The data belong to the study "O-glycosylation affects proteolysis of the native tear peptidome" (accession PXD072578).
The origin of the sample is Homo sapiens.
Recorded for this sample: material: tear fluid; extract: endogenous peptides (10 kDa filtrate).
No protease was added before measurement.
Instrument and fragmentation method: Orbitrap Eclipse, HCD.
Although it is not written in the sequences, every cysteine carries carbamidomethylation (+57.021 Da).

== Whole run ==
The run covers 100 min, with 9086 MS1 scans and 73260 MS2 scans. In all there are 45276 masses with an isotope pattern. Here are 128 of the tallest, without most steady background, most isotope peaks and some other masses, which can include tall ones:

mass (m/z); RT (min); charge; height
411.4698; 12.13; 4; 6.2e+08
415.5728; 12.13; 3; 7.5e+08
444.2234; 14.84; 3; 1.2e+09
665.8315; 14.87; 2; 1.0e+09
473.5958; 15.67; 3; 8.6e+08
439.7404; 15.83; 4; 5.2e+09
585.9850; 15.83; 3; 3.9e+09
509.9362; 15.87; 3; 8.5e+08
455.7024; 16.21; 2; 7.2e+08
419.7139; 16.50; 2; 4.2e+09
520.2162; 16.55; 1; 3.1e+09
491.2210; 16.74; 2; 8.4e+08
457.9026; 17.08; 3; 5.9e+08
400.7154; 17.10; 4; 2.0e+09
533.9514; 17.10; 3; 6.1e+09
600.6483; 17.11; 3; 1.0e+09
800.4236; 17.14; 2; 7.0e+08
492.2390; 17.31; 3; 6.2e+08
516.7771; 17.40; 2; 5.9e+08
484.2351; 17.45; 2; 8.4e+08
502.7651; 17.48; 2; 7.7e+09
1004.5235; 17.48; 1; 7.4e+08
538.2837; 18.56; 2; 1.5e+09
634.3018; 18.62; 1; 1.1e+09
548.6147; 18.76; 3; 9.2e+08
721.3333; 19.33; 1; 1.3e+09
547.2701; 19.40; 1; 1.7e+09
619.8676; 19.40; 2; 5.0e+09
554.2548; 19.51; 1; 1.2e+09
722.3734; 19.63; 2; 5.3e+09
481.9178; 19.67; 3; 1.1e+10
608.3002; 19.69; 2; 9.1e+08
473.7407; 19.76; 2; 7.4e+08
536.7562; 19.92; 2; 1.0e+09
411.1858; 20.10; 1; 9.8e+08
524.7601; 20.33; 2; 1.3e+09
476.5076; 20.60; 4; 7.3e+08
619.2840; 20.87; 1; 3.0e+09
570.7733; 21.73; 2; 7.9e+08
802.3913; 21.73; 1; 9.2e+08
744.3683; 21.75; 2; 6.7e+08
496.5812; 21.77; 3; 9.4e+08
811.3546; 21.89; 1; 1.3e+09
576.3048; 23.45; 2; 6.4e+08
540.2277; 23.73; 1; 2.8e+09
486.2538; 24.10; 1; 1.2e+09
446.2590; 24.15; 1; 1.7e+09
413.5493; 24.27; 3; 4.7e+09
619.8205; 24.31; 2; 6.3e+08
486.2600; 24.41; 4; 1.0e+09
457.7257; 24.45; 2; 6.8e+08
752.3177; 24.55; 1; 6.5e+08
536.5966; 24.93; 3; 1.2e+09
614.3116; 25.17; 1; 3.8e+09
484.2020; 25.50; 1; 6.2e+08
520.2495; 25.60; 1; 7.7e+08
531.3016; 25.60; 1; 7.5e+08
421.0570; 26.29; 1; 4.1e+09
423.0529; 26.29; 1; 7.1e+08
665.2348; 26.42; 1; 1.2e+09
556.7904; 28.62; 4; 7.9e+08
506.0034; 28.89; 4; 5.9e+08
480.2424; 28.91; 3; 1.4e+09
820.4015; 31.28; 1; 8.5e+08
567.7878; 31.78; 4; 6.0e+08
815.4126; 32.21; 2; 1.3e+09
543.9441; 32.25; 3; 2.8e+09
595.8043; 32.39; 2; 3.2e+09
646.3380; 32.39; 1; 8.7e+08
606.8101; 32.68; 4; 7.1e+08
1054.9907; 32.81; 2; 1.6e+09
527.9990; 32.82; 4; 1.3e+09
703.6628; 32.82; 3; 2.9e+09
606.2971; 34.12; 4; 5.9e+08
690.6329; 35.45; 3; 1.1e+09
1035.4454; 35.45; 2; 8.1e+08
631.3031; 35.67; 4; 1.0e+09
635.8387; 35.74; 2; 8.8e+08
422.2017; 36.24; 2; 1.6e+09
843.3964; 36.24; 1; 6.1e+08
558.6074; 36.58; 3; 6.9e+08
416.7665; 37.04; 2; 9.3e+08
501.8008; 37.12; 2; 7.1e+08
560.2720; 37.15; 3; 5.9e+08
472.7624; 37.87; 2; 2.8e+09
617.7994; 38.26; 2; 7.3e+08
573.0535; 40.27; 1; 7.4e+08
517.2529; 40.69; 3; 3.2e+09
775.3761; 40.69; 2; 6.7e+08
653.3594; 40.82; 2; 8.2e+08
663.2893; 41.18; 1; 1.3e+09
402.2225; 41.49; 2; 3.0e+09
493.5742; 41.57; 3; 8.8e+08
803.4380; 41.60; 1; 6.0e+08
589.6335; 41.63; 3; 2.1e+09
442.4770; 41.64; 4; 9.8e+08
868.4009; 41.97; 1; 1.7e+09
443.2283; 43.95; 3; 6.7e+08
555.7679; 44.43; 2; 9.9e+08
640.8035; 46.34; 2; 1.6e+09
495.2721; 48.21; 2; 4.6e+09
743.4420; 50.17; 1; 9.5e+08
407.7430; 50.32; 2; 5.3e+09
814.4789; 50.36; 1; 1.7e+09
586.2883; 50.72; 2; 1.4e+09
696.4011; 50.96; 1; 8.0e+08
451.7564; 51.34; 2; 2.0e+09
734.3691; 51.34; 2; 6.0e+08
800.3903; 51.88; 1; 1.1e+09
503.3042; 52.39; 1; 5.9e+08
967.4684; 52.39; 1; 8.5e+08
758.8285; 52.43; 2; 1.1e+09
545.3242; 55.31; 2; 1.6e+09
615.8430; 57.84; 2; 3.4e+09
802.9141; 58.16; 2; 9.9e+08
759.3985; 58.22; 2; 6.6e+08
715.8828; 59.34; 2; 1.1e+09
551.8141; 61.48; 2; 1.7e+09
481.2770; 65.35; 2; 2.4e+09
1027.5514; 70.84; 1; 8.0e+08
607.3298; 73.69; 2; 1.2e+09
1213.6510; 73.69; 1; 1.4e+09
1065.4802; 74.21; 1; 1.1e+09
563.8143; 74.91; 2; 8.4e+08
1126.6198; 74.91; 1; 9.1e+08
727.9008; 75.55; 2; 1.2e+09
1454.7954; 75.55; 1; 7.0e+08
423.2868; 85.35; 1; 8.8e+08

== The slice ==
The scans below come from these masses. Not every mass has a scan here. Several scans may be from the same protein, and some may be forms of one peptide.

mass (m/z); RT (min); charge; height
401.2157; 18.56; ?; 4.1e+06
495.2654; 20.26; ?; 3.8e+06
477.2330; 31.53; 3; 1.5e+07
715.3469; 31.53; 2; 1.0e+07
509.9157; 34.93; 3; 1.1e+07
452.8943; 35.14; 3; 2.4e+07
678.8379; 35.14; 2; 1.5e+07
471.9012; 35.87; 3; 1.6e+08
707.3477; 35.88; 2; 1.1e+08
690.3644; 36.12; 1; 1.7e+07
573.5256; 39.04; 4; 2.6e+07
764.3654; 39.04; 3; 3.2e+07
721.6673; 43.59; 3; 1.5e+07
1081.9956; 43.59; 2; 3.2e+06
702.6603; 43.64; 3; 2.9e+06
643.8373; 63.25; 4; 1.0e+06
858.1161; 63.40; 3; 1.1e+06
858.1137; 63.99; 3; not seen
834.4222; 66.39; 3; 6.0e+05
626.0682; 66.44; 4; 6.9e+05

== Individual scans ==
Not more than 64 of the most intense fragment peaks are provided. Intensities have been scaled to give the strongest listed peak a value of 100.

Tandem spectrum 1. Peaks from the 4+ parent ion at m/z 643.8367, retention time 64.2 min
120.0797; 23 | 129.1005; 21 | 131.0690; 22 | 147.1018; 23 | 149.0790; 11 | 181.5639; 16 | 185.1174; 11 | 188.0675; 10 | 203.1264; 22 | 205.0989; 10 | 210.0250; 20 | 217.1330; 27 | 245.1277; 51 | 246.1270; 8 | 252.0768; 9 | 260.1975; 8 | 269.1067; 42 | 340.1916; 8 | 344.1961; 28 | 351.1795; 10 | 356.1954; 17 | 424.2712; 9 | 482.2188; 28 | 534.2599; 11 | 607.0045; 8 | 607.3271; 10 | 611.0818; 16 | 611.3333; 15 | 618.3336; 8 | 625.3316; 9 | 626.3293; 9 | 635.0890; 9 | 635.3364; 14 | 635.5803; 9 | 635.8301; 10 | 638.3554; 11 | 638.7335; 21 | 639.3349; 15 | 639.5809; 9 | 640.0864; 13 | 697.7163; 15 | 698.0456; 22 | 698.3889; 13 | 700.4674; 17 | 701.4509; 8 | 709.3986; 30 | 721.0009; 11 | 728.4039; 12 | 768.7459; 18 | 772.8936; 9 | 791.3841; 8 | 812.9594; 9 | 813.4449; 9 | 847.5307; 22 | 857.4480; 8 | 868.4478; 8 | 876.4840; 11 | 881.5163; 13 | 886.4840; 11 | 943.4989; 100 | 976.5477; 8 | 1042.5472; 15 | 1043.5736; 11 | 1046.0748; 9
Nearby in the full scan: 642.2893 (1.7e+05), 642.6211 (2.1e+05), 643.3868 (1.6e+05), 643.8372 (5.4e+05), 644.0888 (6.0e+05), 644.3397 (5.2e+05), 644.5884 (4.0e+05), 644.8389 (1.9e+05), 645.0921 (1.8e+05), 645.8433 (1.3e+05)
Peak identities:
  120.0797 Imm-F
  260.1975 y2
  269.1067 b2
  351.1795 int. HGGV
  424.2712 y7 2+
  482.2188 b5
  611.0818 y23 4+
  611.3333 y23 4+ 13C
  639.3349 precursor-H2O 4+
  639.5809 precursor-NH3 4+
  697.7163 y19 3+
  698.0456 y19 3+ 13C
  700.4674 y6
  768.7459 y22 3+
  847.5307 y7
  876.4840 y15 2+
  1046.0748 y19 2+
Likeliest peptide: MHGGVPGGKQFIENGSEFAQKLLK, 90%
Protein: Extracellular glycoprotein lacritin (LACRT, Q9GZZ8)

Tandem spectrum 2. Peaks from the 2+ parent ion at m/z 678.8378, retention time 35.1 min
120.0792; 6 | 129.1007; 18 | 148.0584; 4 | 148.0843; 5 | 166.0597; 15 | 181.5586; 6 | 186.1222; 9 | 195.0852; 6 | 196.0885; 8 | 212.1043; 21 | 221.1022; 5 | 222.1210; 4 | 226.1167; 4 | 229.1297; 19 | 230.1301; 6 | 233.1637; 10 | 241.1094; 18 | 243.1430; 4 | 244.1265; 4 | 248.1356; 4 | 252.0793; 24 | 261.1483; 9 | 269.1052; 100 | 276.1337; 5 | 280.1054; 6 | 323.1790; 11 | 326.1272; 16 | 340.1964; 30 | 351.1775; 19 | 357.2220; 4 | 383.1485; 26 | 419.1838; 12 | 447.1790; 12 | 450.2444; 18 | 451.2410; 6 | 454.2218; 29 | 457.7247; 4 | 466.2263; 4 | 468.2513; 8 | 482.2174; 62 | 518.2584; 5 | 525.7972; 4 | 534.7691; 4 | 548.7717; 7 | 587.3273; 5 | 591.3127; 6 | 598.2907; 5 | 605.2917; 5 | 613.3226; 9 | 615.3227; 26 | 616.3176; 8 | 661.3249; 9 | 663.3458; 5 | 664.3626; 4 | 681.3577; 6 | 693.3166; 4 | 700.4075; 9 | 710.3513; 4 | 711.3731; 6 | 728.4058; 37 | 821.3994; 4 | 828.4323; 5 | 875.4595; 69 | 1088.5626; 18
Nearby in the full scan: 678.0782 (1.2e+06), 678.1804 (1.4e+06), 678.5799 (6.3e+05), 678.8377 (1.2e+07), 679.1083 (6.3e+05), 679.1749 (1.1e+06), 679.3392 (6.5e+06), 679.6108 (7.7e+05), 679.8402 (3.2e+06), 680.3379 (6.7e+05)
Peak identities:
  120.0792 Imm-F
  148.0584 y1
  186.1222 int. GK
  195.0852 int. HG
  212.1043 int. PGG
  241.1094 a2
  243.1430 int. GGK
  261.1483 y2
  269.1052 b2
  276.1337 int. QF
  326.1272 b3
  340.1964 int. PGGK
  351.1775 int. HGGV
  383.1485 b4
  454.2218 a5
  466.2263 b10-H2O 2+
  482.2174 b5
  518.2584 y4-H2O
  548.7717 b11 2+
  613.3226 y12 2+
  615.3227 int. PGGKQF
  664.3626 y5
  693.3166 b8
  821.3994 b9
  875.4595 y8
  1088.5626 y11
Likeliest peptide: MHGGVPGGKQFIE, 99%
Protein: Extracellular glycoprotein lacritin (LACRT, Q9GZZ8)

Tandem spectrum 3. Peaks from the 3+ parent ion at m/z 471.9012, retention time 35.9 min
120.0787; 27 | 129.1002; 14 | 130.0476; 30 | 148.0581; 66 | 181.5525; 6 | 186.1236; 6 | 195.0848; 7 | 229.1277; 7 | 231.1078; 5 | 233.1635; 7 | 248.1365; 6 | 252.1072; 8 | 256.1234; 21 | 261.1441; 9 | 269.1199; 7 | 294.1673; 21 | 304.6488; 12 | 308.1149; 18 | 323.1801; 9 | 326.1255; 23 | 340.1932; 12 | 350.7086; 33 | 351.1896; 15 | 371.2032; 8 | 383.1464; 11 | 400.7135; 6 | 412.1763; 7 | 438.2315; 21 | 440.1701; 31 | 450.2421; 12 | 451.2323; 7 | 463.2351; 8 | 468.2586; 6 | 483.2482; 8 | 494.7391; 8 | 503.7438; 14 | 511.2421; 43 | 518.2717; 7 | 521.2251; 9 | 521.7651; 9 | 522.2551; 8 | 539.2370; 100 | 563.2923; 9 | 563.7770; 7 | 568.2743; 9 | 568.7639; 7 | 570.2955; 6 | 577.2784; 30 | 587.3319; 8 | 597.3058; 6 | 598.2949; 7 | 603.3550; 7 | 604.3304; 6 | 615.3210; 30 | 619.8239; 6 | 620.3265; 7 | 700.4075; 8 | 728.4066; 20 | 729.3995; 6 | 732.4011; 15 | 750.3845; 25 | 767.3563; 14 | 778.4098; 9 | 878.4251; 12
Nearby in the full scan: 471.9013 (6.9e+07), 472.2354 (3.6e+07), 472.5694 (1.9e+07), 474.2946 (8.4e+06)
Against scan 2, this peptide measures about 57.02 Da heavier. Recurring here: that scan's y1 and y2. Shifted by that mass: that scan's b2 to 326.1255 (b3 here), b3 to 383.1464 (b4 here), b4 to 440.1701 (b5 here), b5 to 539.2370 (b6 here), b9 to 878.4251 (b10 here).
Peak identities:
  120.0787 Imm-F
  130.0476 y1-H2O
  148.0581 y1
  186.1236 int. GK
  195.0848 int. HG
  252.1072 int. HGG
  261.1441 y2
  308.1149 b3-H2O
  326.1255 b3
  340.1932 int. PGGK
  371.2032 int. GGKQ
  383.1464 b4
  412.1763 a5
  438.2315 y8 2+
  440.1701 b5
  494.7391 b11-H2O 2+
  503.7438 b11 2+
  511.2421 a6
  521.2251 b6-H2O
  539.2370 b6
  568.2743 b12-H2O 2+
  568.7639 b12-NH3 2+
  577.2784 b12 2+
  615.3210 int. PGGKQF
  778.4098 y7
  878.4251 b10
Likeliest peptide: GMHGGVPGGKQFIE, 99%
Protein: Extracellular glycoprotein lacritin (LACRT, Q9GZZ8)

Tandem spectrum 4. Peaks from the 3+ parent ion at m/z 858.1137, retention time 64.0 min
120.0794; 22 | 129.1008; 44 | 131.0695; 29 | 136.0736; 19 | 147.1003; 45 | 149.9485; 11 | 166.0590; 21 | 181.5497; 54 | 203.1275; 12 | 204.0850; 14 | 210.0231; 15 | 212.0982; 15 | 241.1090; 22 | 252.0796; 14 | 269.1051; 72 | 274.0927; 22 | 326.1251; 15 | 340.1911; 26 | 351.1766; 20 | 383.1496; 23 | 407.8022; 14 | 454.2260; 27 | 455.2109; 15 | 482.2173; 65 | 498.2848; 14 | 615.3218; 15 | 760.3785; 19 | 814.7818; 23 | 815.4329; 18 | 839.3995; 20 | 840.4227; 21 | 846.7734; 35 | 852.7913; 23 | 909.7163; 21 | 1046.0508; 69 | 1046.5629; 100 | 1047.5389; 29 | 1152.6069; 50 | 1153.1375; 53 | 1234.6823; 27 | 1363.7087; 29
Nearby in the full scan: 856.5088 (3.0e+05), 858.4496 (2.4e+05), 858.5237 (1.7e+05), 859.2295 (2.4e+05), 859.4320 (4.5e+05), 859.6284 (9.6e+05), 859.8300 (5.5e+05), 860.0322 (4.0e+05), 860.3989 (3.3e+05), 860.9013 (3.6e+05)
Against scan 2, the neutral mass is about 1215.66 Da heavier. The peaks in common include that scan's b2, b3, b4 and b5. Moved by the same mass: that scan's y1 to 1363.7087 (y12 here).
Peak identities:
  120.0794 Imm-F
  129.1008 y1-H2O
  241.1090 a2
  269.1051 b2
  326.1251 b3
  351.1766 int. HGGV
  383.1496 b4
  482.2173 b5
  615.3218 int. PGGKQF
  1046.0508 y19 2+
  1046.5629 y9-NH3
  1152.6069 y22 2+
  1234.6823 y11
  1363.7087 y12
Likeliest peptide: MHGGVPGGKQFIENGSEFAQKLLK, 90%
Protein: Extracellular glycoprotein lacritin (LACRT, Q9GZZ8)

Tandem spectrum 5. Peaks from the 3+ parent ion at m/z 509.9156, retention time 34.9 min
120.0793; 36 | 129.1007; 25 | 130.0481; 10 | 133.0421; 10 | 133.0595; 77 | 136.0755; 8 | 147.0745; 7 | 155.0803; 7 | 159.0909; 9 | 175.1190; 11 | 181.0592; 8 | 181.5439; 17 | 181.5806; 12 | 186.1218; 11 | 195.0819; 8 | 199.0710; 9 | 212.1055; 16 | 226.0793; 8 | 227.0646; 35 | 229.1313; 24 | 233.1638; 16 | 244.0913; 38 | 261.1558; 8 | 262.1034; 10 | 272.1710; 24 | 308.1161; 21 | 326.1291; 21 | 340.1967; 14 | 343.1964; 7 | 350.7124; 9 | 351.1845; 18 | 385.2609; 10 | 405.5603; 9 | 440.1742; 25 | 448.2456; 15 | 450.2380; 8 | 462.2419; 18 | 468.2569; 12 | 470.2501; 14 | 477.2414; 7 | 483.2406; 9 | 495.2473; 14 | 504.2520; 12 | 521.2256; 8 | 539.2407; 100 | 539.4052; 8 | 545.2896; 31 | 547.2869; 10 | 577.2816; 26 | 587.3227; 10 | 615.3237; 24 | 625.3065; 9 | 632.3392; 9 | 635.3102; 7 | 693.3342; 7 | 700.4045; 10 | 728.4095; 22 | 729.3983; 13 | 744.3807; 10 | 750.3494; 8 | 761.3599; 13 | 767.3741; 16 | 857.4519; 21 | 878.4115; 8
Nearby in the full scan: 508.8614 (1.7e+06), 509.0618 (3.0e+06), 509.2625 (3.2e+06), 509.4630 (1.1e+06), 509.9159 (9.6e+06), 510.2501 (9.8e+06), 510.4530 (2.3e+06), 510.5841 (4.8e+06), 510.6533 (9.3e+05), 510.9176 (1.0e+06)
Against scan 3, this peptide measures about 114.04 Da heavier. The peaks in common include scan 3's b3, b5, b6 and b12 2+. Shifted by that mass, divided by the ion's charge: that scan's y1 to 262.1034 (y2 here), y8 2+ to 495.2473 (y9 2+ here).
Peak identities:
  120.0793 Imm-F
  133.0595 y1
  212.1055 int. PGG
  244.0913 y2-H2O
  262.1034 y2
  308.1161 b3-H2O
  326.1291 b3
  340.1967 int. PGGK
  440.1742 b5
  468.2569 int. PGGKQ
  495.2473 y9 2+
  504.2520 y4-H2O
  521.2256 b6-H2O
  539.2407 b6
  577.2816 b12 2+
  615.3237 int. PGGKQF
  625.3065 b13-NH3 2+
  750.3494 b9
Likeliest peptide: GMHGGVPGGKQFIEN, 99%
Protein: Extracellular glycoprotein lacritin (LACRT, Q9GZZ8)

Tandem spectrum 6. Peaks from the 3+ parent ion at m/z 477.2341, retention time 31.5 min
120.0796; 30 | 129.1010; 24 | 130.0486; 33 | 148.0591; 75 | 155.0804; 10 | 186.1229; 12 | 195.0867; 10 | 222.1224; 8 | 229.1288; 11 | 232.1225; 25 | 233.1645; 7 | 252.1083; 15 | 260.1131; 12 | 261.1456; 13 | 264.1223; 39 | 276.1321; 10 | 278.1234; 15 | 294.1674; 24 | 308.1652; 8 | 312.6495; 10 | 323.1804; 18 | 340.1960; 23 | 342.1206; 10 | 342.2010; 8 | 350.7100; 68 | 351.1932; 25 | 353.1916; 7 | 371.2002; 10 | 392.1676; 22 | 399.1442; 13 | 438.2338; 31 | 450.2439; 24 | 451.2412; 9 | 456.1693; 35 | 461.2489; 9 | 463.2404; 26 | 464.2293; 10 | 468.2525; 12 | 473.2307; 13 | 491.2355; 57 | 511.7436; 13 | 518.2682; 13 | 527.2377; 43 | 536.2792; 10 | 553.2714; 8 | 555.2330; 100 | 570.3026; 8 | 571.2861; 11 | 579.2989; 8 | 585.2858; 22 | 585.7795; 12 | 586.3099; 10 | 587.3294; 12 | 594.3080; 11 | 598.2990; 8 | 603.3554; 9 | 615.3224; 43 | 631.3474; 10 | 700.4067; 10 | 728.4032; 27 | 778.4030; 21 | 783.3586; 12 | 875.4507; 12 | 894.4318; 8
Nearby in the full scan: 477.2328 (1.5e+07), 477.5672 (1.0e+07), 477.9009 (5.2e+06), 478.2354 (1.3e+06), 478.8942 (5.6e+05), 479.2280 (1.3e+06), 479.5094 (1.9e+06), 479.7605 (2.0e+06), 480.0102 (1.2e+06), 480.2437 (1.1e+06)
Relative to scan 3, the neutral mass is about 16.00 Da heavier. The peaks in common include scan 3's y1, y2, y7 and y8 2+. Moved by the same mass: that scan's b3 to 342.1206, b4 to 399.1442, b5 to 456.1693, b6 to 555.2330, b10 to 894.4318.
Peak identities:
  120.0796 Imm-F
  130.0486 y1-H2O
  148.0591 y1
  252.1083 int. HGG
  261.1456 y2
  278.1234 b6 2+
  340.1960 int. PGGK
  342.1206 b3
  371.2002 int. GGKQ
  392.1676 b5-CH4SO
  399.1442 b4
  438.2338 y8 2+
  456.1693 b5
  461.2489 int. GKQF
  468.2525 int. PGGKQ
  491.2355 b6-CH4SO
  511.7436 b11 2+
  518.2682 y4-H2O
  527.2377 a6
  536.2792 y4
  555.2330 b6
  585.2858 b12 2+
  615.3224 int. PGGKQF
  778.4030 y7
  875.4507 y8
  894.4318 b10
Likeliest peptide: GM[Oxidation]HGGVPGGKQFIE, 98%
Protein: Extracellular glycoprotein lacritin (LACRT, Q9GZZ8)

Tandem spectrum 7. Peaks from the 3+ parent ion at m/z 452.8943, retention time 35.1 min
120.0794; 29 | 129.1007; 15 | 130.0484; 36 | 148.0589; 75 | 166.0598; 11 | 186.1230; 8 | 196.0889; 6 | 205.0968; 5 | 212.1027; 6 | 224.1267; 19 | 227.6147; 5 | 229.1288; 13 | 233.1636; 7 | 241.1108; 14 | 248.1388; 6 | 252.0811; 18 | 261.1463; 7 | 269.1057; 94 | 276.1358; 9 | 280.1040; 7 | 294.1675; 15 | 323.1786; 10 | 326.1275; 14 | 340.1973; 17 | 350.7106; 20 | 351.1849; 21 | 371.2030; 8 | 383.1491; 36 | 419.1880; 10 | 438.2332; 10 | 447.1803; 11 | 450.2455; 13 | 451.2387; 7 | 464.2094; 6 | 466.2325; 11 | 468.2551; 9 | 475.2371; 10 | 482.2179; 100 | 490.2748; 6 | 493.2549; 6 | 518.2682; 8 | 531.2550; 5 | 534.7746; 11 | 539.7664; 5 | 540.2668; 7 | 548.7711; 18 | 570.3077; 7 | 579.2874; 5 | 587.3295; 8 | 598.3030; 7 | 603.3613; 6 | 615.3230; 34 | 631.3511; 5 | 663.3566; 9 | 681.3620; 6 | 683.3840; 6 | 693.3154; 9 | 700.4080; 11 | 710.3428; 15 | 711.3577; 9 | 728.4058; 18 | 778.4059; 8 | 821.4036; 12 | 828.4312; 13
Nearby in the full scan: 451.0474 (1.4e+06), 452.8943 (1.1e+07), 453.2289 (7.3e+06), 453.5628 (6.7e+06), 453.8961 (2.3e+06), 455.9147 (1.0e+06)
Same neutral mass as scan 2, at another charge and at about the same time. Shared peaks include that scan's b3, b4, b5, b8, b9, b11 2+, y1 and y2.
Peak identities:
  120.0794 Imm-F
  130.0484 y1-H2O
  148.0589 y1
  186.1230 int. GK
  212.1027 int. PGG
  241.1108 a2
  248.1388 int. QF-CO
  261.1463 y2
  269.1057 b2
  276.1358 int. QF
  326.1275 b3
  340.1973 int. PGGK
  371.2030 int. GGKQ
  383.1491 b4
  438.2332 y8 2+
  464.2094 b5-H2O
  466.2325 b10-H2O 2+
  468.2551 int. PGGKQ
  475.2371 b10 2+
  482.2179 b5
  539.7664 b11-H2O 2+
  540.2668 b11-H2O 2+ 13C
  548.7711 b11 2+
  615.3230 int. PGGKQF
  693.3154 b8
  778.4059 y7
  821.4036 b9
Likeliest peptide: MHGGVPGGKQFIE, 99%
Protein: Extracellular glycoprotein lacritin (LACRT, Q9GZZ8)

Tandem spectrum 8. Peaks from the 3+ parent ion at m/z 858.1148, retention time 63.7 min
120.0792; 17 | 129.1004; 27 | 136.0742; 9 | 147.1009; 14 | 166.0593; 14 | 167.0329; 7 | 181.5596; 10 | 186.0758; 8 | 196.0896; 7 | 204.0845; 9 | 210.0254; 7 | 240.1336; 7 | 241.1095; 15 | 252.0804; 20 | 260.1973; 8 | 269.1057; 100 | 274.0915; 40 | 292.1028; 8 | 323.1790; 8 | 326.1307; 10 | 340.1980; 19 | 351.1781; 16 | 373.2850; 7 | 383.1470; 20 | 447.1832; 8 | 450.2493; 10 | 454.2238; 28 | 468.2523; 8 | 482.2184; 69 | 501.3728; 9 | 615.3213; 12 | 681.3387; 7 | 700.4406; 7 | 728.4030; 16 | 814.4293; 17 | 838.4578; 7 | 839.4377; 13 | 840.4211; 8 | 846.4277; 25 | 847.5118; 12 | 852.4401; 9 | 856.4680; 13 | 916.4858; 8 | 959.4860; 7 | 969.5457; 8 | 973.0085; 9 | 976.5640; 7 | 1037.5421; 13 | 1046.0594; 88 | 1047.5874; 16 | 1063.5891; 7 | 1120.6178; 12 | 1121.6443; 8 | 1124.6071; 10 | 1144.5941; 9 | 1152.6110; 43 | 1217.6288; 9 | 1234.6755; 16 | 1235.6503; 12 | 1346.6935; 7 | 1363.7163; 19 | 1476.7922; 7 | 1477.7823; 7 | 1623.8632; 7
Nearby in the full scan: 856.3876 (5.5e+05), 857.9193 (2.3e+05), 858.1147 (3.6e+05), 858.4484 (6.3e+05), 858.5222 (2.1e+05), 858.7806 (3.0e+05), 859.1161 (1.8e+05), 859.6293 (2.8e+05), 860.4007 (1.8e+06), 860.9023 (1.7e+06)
Same precursor as scan 4 and at about the same time. The peaks in common include that scan's b2, b3, b4, b5, y11, y12, y19 2+ and y22 2+.
Peak identities:
  120.0792 Imm-F
  129.1004 y1-H2O
  241.1095 a2
  260.1973 y2
  269.1057 b2
  326.1307 b3
  340.1980 int. PGGK
  351.1781 int. HGGV
  373.2850 y3
  383.1470 b4
  454.2238 a5
  468.2523 int. PGGKQ
  482.2184 b5
  501.3728 y4
  615.3213 int. PGGKQF
  814.4293 y23 3+
  852.4401 precursor-NH3 3+
  976.5640 y8
  1037.5421 y19-NH3 2+
  1046.0594 y19 2+
  1063.5891 y9
  1120.6178 y10
  1152.6110 y22 2+
  1217.6288 y11-NH3
  1234.6755 y11
  1346.6935 y12-NH3
  1363.7163 y12
  1476.7922 y13
  1623.8632 y14
Likeliest peptide: MHGGVPGGKQFIENGSEFAQKLLK, 99%
Protein: Extracellular glycoprotein lacritin (LACRT, Q9GZZ8)

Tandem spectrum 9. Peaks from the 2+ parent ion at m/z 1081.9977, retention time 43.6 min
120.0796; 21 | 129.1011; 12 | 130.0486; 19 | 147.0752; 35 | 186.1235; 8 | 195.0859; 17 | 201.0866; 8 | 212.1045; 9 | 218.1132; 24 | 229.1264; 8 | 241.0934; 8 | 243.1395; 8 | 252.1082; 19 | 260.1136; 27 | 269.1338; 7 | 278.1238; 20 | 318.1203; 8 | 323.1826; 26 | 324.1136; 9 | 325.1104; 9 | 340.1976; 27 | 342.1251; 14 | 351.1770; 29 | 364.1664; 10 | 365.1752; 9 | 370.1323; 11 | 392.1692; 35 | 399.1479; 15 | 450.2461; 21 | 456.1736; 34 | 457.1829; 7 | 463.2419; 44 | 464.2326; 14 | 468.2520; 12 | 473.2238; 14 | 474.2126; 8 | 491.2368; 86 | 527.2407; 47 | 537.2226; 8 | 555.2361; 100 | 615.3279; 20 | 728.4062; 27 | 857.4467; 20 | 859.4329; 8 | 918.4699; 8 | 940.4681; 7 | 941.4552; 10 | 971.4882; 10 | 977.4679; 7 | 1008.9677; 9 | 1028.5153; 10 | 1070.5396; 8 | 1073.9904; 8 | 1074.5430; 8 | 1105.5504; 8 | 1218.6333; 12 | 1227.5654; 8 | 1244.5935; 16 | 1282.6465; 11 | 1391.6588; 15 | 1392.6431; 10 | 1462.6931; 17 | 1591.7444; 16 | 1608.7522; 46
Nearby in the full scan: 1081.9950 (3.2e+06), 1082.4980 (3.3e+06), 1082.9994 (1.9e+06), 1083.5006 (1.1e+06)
Compared with scan 6, this peptide measures about 733.30 Da heavier. Recurring here: scan 6's b3, b4, b5 and b6. Shifted by that mass: that scan's y8 to 1608.7522 (y15 here).
Peak identities:
  120.0796 Imm-F
  130.0486 y1-NH3
  147.0752 y1
  201.0866 y2-NH3
  212.1045 int. PGG
  218.1132 y2
  252.1082 int. HGG
  278.1238 b3-CH4SO
  324.1136 b3-H2O
  340.1976 int. PGGK
  342.1251 b3
  351.1770 int. HGGV
  365.1752 y3
  392.1692 b5-CH4SO
  399.1479 b4
  456.1736 b5
  491.2368 b6-CH4SO
  527.2407 a6
  537.2226 b6-H2O
  555.2361 b6
  615.3279 int. PGGKQF
  1008.9677 b20 2+
  1105.5504 b12-CH4SO
  1218.6333 b13-CH4SO
  1282.6465 b13
  1591.7444 y15-NH3
  1608.7522 y15
Likeliest peptide: GM[Oxidation]HGGVPGGKQFIENGSEFAQ, 90%
Protein: Extracellular glycoprotein lacritin (LACRT, Q9GZZ8)

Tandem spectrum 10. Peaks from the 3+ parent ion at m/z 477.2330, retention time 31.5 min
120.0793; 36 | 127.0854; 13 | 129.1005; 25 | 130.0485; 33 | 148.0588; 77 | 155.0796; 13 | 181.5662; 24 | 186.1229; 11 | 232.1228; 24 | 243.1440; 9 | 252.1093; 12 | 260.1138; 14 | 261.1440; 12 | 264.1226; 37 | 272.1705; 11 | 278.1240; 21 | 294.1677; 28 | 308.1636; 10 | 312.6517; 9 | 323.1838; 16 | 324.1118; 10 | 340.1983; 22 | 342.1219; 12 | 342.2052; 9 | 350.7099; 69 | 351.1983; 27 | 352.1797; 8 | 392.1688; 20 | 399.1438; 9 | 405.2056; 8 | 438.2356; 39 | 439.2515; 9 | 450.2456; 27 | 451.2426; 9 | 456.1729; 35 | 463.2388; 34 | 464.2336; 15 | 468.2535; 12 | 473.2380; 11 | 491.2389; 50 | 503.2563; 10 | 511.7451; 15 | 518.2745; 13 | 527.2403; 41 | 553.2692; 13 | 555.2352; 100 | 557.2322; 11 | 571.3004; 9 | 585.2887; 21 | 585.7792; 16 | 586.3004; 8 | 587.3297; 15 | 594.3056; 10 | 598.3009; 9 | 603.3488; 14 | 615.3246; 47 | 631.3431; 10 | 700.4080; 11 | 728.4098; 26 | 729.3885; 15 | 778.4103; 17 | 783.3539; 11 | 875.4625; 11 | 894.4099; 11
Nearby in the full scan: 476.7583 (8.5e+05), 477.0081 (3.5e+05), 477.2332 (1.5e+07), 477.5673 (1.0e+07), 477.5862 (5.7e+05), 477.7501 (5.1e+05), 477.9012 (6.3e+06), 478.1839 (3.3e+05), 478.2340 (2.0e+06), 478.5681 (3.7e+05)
The same precursor as scan 6 and at about the same time. Shared peaks include scan 6's b6 2+, b11 2+, b12 2+, y1, y2, y7, y8 and y8 2+.
Peak identities:
  120.0793 Imm-F
  130.0485 y1-H2O
  148.0588 y1
  243.1440 int. GGK
  252.1093 int. HGG
  261.1440 y2
  278.1240 b6 2+
  324.1118 b3-H2O
  340.1983 int. PGGK
  342.1219 b3
  392.1688 b5-CH4SO
  399.1438 b4
  438.2356 y8 2+
  456.1729 b5
  468.2535 int. PGGKQ
  491.2389 b6-CH4SO
  511.7451 b11 2+
  527.2403 a6
  555.2352 b6
  585.2887 b12 2+
  615.3246 int. PGGKQF
  778.4103 y7
  875.4625 y8
Likeliest peptide: GM[Oxidation]HGGVPGGKQFIE, 98%
Protein: Extracellular glycoprotein lacritin (LACRT, Q9GZZ8)

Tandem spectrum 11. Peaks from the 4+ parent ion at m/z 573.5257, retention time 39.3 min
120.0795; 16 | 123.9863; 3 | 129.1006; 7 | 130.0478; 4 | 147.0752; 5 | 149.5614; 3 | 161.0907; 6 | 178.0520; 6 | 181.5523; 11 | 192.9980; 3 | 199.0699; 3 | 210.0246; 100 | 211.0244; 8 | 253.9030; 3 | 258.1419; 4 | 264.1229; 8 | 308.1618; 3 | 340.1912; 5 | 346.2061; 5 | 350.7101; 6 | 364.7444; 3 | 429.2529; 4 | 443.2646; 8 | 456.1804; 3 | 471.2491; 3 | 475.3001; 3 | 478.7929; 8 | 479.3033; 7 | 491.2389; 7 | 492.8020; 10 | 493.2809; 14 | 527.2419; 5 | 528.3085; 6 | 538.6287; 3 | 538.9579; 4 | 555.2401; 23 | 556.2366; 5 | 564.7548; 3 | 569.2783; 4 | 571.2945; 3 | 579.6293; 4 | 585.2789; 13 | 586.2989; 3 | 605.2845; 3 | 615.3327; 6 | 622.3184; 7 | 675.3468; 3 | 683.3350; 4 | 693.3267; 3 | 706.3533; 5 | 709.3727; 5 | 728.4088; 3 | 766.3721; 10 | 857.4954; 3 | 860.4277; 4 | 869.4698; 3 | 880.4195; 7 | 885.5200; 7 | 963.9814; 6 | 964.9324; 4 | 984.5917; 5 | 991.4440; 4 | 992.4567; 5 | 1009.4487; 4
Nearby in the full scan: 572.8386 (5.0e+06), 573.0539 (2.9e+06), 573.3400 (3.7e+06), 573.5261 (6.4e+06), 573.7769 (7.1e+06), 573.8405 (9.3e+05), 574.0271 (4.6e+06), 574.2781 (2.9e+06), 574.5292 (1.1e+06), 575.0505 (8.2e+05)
Relative to scan 9, the neutral mass is about 128.09 Da heavier. Recurring here: that scan's b6. Moved by the same mass: that scan's y2 to 346.2061 (y3 here), y3 to 493.2809 (y4 here).
Peak identities:
  120.0795 Imm-F
  258.1419 y2-NH3
  346.2061 y3
  491.2389 b6-CH4SO
  493.2809 y4
  527.2419 a6
  555.2401 b6
  569.2783 precursor-NH3 4+
  579.6293 y16 3+
  585.2789 b12 2+
  605.2845 y5-NH3
  622.3184 y5
  706.3533 b14 2+
  766.3721 y7
  860.4277 y16-NH3 2+
  880.4195 y8
  964.9324 b19-NH3 2+
  991.4440 y9-H2O
  1009.4487 y9
Likeliest peptide: GM[Oxidation]HGGVPGGKQFIENGSEFAQK, 90%
Protein: Extracellular glycoprotein lacritin (LACRT, Q9GZZ8)

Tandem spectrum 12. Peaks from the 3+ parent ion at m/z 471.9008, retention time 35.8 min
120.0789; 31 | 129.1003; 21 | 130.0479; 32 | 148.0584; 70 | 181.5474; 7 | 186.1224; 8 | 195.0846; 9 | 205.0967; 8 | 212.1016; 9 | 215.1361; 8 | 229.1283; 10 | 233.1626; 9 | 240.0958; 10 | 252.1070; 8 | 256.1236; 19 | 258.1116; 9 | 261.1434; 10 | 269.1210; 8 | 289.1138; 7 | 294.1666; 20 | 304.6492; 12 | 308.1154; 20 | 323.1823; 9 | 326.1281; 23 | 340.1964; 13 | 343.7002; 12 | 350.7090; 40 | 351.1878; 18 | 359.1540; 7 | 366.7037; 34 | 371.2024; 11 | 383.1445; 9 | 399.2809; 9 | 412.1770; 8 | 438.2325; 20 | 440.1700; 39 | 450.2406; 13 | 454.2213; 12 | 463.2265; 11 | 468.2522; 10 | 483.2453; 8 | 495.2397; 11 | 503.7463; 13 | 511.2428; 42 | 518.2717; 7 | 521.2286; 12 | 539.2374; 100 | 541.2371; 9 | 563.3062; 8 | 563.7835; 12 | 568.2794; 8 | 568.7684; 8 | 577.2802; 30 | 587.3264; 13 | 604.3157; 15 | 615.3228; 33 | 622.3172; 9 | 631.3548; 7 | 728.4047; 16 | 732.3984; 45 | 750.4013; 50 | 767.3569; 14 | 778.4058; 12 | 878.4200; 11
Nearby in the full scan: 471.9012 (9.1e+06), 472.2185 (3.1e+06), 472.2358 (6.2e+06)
Same precursor as scan 3 and at about the same time. Shared peaks include scan 3's b6, b10, b11 2+, b12 2+, y1, y2, y7 and y8 2+.
Peak identities:
  120.0789 Imm-F
  130.0479 y1-H2O
  148.0584 y1
  186.1224 int. GK
  212.1016 int. PGG
  252.1070 int. HGG
  261.1434 y2
  308.1154 b3-H2O
  326.1281 b3
  340.1964 int. PGGK
  371.2024 int. GGKQ
  383.1445 b4
  412.1770 a5
  438.2325 y8 2+
  440.1700 b5
  468.2522 int. PGGKQ
  503.7463 b11 2+
  511.2428 a6
  521.2286 b6-H2O
  539.2374 b6
  568.2794 b12-H2O 2+
  568.7684 b12-NH3 2+
  577.2802 b12 2+
  604.3157 y12-H2O 2+
  615.3228 int. PGGKQF
  778.4058 y7
  878.4200 b10
Likeliest peptide: GMHGGVPGGKQFIE, 99%
Protein: Extracellular glycoprotein lacritin (LACRT, Q9GZZ8)

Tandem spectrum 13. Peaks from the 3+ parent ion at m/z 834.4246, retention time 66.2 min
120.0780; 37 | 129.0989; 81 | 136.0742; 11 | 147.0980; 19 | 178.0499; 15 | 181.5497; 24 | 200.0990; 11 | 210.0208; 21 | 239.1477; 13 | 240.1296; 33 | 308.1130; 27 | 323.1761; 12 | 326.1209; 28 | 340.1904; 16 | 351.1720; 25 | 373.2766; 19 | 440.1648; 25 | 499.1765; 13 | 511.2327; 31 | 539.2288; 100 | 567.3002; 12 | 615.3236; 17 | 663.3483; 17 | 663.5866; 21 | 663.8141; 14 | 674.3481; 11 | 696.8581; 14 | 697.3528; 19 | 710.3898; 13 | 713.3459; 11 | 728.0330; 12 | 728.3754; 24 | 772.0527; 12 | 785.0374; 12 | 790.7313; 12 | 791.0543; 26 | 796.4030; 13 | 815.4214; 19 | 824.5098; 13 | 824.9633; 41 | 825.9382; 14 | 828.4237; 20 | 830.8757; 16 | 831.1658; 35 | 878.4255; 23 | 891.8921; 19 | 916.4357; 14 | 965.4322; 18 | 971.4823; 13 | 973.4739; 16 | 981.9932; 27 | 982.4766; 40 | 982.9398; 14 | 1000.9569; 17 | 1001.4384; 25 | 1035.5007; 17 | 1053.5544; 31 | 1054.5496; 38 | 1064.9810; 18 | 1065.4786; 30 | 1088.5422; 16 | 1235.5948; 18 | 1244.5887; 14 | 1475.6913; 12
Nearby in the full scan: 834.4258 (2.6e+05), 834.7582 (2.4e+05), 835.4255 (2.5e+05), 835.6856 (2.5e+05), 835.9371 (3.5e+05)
Relative to scan 5, the neutral mass is about 973.53 Da heavier. The peaks in common include that scan's b3, b5 and b6. Moved by the same mass, divided by the ion's charge: that scan's y9 2+ to 981.9932 (y18 2+ here).
Peak identities:
  120.0780 Imm-F
  308.1130 b3-H2O
  326.1209 b3
  340.1904 int. PGGK
  351.1720 int. HGGV
  373.2766 y3
  440.1648 b5
  539.2288 b6
  828.4237 precursor-H2O 3+
  878.4255 b10
  891.8921 b18 2+
  965.4322 b19 2+
  973.4739 y18-NH3 2+
  981.9932 y18 2+
  1000.9569 b20 2+
  1064.9810 b21 2+
  1065.4786 b21 2+ 13C
  1088.5422 y21 2+
  1235.5948 y11
Likeliest peptide: GMHGGVPGGKQFIENGSEFAQKLL, 90%
Protein: Extracellular glycoprotein lacritin (LACRT, Q9GZZ8)

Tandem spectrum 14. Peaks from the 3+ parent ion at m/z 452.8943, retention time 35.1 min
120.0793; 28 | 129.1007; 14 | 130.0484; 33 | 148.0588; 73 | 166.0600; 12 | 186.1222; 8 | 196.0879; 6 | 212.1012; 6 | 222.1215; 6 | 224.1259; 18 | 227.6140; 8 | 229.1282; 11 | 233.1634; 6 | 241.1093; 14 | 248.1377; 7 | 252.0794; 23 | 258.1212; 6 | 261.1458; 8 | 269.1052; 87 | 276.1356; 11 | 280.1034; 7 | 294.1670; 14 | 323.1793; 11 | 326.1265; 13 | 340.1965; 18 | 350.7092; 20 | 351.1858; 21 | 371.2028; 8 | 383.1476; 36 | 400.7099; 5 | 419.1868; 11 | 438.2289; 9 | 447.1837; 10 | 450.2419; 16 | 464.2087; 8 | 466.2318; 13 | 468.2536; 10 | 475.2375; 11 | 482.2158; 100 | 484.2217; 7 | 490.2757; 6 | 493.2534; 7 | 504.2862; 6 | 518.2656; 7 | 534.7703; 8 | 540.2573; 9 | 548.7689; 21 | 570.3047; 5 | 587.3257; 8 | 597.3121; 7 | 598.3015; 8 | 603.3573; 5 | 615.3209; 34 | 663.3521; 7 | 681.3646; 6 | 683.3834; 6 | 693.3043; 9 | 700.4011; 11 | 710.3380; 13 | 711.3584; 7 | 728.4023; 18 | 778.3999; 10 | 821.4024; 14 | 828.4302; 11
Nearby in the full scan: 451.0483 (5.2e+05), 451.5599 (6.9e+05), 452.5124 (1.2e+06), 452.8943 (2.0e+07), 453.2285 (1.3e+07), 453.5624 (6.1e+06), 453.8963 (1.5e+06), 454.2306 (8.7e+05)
The same precursor as scan 7 and at about the same time. Shared peaks include scan 7's b8, b9, b10 2+, b11 2+, y1, y2, y7 and y8 2+.
Peak identities:
  120.0793 Imm-F
  130.0484 y1-H2O
  148.0588 y1
  186.1222 int. GK
  212.1012 int. PGG
  241.1093 a2
  261.1458 y2
  269.1052 b2
  326.1265 b3
  340.1965 int. PGGK
  371.2028 int. GGKQ
  383.1476 b4
  438.2289 y8 2+
  464.2087 b5-H2O
  466.2318 b10-H2O 2+
  468.2536 int. PGGKQ
  475.2375 b10 2+
  482.2158 b5
  518.2656 y4-H2O
  540.2573 b11-NH3 2+
  548.7689 b11 2+
  615.3209 int. PGGKQF
  693.3043 b8
  778.3999 y7
  821.4024 b9
Likeliest peptide: MHGGVPGGKQFIE, 99%
Protein: Extracellular glycoprotein lacritin (LACRT, Q9GZZ8)

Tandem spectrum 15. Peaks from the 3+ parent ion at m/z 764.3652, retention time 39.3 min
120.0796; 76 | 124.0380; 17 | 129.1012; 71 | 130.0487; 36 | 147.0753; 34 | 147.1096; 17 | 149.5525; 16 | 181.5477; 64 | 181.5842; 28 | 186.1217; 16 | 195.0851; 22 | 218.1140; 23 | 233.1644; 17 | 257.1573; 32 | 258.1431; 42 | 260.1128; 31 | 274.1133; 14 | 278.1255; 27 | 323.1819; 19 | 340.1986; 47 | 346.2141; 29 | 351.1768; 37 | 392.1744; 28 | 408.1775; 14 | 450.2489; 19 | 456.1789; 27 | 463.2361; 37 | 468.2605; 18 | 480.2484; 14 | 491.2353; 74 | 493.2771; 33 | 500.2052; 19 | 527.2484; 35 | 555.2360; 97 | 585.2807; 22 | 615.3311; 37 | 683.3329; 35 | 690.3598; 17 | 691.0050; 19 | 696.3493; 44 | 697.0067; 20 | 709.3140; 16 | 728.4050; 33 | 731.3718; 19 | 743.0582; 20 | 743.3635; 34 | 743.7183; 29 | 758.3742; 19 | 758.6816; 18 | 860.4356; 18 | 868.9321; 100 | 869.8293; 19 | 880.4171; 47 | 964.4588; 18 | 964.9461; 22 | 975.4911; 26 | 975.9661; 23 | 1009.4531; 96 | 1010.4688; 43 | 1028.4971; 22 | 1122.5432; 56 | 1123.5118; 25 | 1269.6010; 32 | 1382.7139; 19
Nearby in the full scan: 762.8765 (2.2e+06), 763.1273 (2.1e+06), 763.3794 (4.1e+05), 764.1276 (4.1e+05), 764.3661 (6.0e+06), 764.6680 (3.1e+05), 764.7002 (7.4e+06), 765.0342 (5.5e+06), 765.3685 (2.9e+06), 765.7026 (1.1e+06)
The same neutral mass as scan 11, in a different charge state and at about the same time. The peaks in common include scan 11's b6, b12 2+, y3, y4, y8 and y9.
Peak identities:
  120.0796 Imm-F
  129.1012 y1-H2O
  258.1431 y2-NH3
  278.1255 b6 2+
  340.1986 int. PGGK
  346.2141 y3
  351.1768 int. HGGV
  468.2605 int. PGGKQ
  491.2353 b6-CH4SO
  493.2771 y4
  555.2360 b6
  585.2807 b12 2+
  696.3493 y20 3+
  709.3140 b8
  758.3742 precursor-H2O 3+
  758.6816 precursor-NH3 3+
  860.4356 y16-NH3 2+
  868.9321 y16 2+
  880.4171 y8
  964.9461 b19-NH3 2+
  975.4911 y19 2+
  1009.4531 y9
  1122.5432 y10
  1269.6010 y11
Likeliest peptide: GM[Oxidation]HGGVPGGKQFIENGSEFAQK, 90%
Protein: Extracellular glycoprotein lacritin (LACRT, Q9GZZ8)

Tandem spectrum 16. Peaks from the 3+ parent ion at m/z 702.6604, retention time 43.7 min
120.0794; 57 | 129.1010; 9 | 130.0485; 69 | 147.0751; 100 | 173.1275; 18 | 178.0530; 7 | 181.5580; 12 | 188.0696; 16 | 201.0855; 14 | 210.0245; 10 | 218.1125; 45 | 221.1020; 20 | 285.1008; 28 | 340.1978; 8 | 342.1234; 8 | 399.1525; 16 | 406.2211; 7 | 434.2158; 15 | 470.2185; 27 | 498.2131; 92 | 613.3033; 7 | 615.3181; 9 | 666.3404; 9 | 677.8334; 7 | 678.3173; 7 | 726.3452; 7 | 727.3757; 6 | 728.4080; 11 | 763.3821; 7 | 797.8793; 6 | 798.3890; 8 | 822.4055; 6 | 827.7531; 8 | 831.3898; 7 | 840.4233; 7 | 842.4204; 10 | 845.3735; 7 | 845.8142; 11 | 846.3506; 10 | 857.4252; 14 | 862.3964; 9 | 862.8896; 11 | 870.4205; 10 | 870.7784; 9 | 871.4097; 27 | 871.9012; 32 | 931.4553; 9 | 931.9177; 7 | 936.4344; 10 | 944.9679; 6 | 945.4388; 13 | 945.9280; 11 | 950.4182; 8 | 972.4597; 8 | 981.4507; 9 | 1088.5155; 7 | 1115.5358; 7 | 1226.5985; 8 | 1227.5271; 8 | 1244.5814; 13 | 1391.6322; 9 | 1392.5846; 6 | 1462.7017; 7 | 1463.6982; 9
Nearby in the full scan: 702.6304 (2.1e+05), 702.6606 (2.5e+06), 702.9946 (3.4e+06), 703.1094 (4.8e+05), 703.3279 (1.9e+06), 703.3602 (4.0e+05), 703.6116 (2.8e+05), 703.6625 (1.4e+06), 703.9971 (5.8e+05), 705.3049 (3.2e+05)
Compared with scan 9, this peptide measures about 57.02 Da lighter. The peaks in common include scan 9's y1 and y2. Moved by the same mass: scan 9's b3 to 285.1008 (b2 here), b4 to 342.1234 (b3 here), b6 to 498.2131 (b5 here).
Peak identities:
  120.0794 Imm-F
  130.0485 y1-NH3
  147.0751 y1
  201.0855 y2-NH3
  218.1125 y2
  221.1020 b2-CH4SO
  285.1008 b2
  340.1978 int. PGGK
  342.1234 b3
  434.2158 b5-CH4SO
  470.2185 a5
  498.2131 b5
  613.3033 b12 2+
  677.8334 b13 2+
  726.3452 b14-NH3 2+
  797.8793 b16-H2O 2+
  862.3964 b17-H2O 2+
  862.8896 b17-NH3 2+
  871.4097 b17 2+
  936.4344 b18-NH3 2+
Likeliest peptide: M[Oxidation]HGGVPGGKQFIENGSEFAQ, 90%
Protein: Extracellular glycoprotein lacritin (LACRT, Q9GZZ8)

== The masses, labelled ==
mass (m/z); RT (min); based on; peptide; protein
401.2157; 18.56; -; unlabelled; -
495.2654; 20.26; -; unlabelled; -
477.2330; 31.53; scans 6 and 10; GM[Oxidation]HGGVPGGKQFIE; LACRT
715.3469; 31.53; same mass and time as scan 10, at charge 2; GM[Oxidation]HGGVPGGKQFIE; LACRT
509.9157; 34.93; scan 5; GMHGGVPGGKQFIEN; LACRT
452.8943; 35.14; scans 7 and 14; MHGGVPGGKQFIE; LACRT
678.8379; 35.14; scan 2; MHGGVPGGKQFIE; LACRT
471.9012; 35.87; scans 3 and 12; GMHGGVPGGKQFIE; LACRT
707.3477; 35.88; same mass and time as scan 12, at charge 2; GMHGGVPGGKQFIE; LACRT
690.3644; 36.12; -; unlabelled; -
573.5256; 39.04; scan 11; GM[Oxidation]HGGVPGGKQFIENGSEFAQK; LACRT
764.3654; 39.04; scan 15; GM[Oxidation]HGGVPGGKQFIENGSEFAQK; LACRT
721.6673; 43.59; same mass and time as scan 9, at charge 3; GM[Oxidation]HGGVPGGKQFIENGSEFAQ; LACRT
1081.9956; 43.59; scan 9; GM[Oxidation]HGGVPGGKQFIENGSEFAQ; LACRT
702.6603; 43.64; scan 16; M[Oxidation]HGGVPGGKQFIENGSEFAQ; LACRT
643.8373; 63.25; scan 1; MHGGVPGGKQFIENGSEFAQKLLK; LACRT
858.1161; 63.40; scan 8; MHGGVPGGKQFIENGSEFAQKLLK; LACRT
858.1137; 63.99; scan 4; MHGGVPGGKQFIENGSEFAQKLLK; LACRT
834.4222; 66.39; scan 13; GMHGGVPGGKQFIENGSEFAQKLL; LACRT
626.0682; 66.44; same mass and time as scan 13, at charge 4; GMHGGVPGGKQFIENGSEFAQKLL; LACRT

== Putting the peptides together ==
- Scans 1, 2, 3, 4, 5, 6, 7, 8, 9, 10, 11, 12, 13, 14, 15 and 16: 8 peptides of Extracellular glycoprotein lacritin (LACRT, Q9GZZ8). These scans cover residues 105-129 of its 138 residues.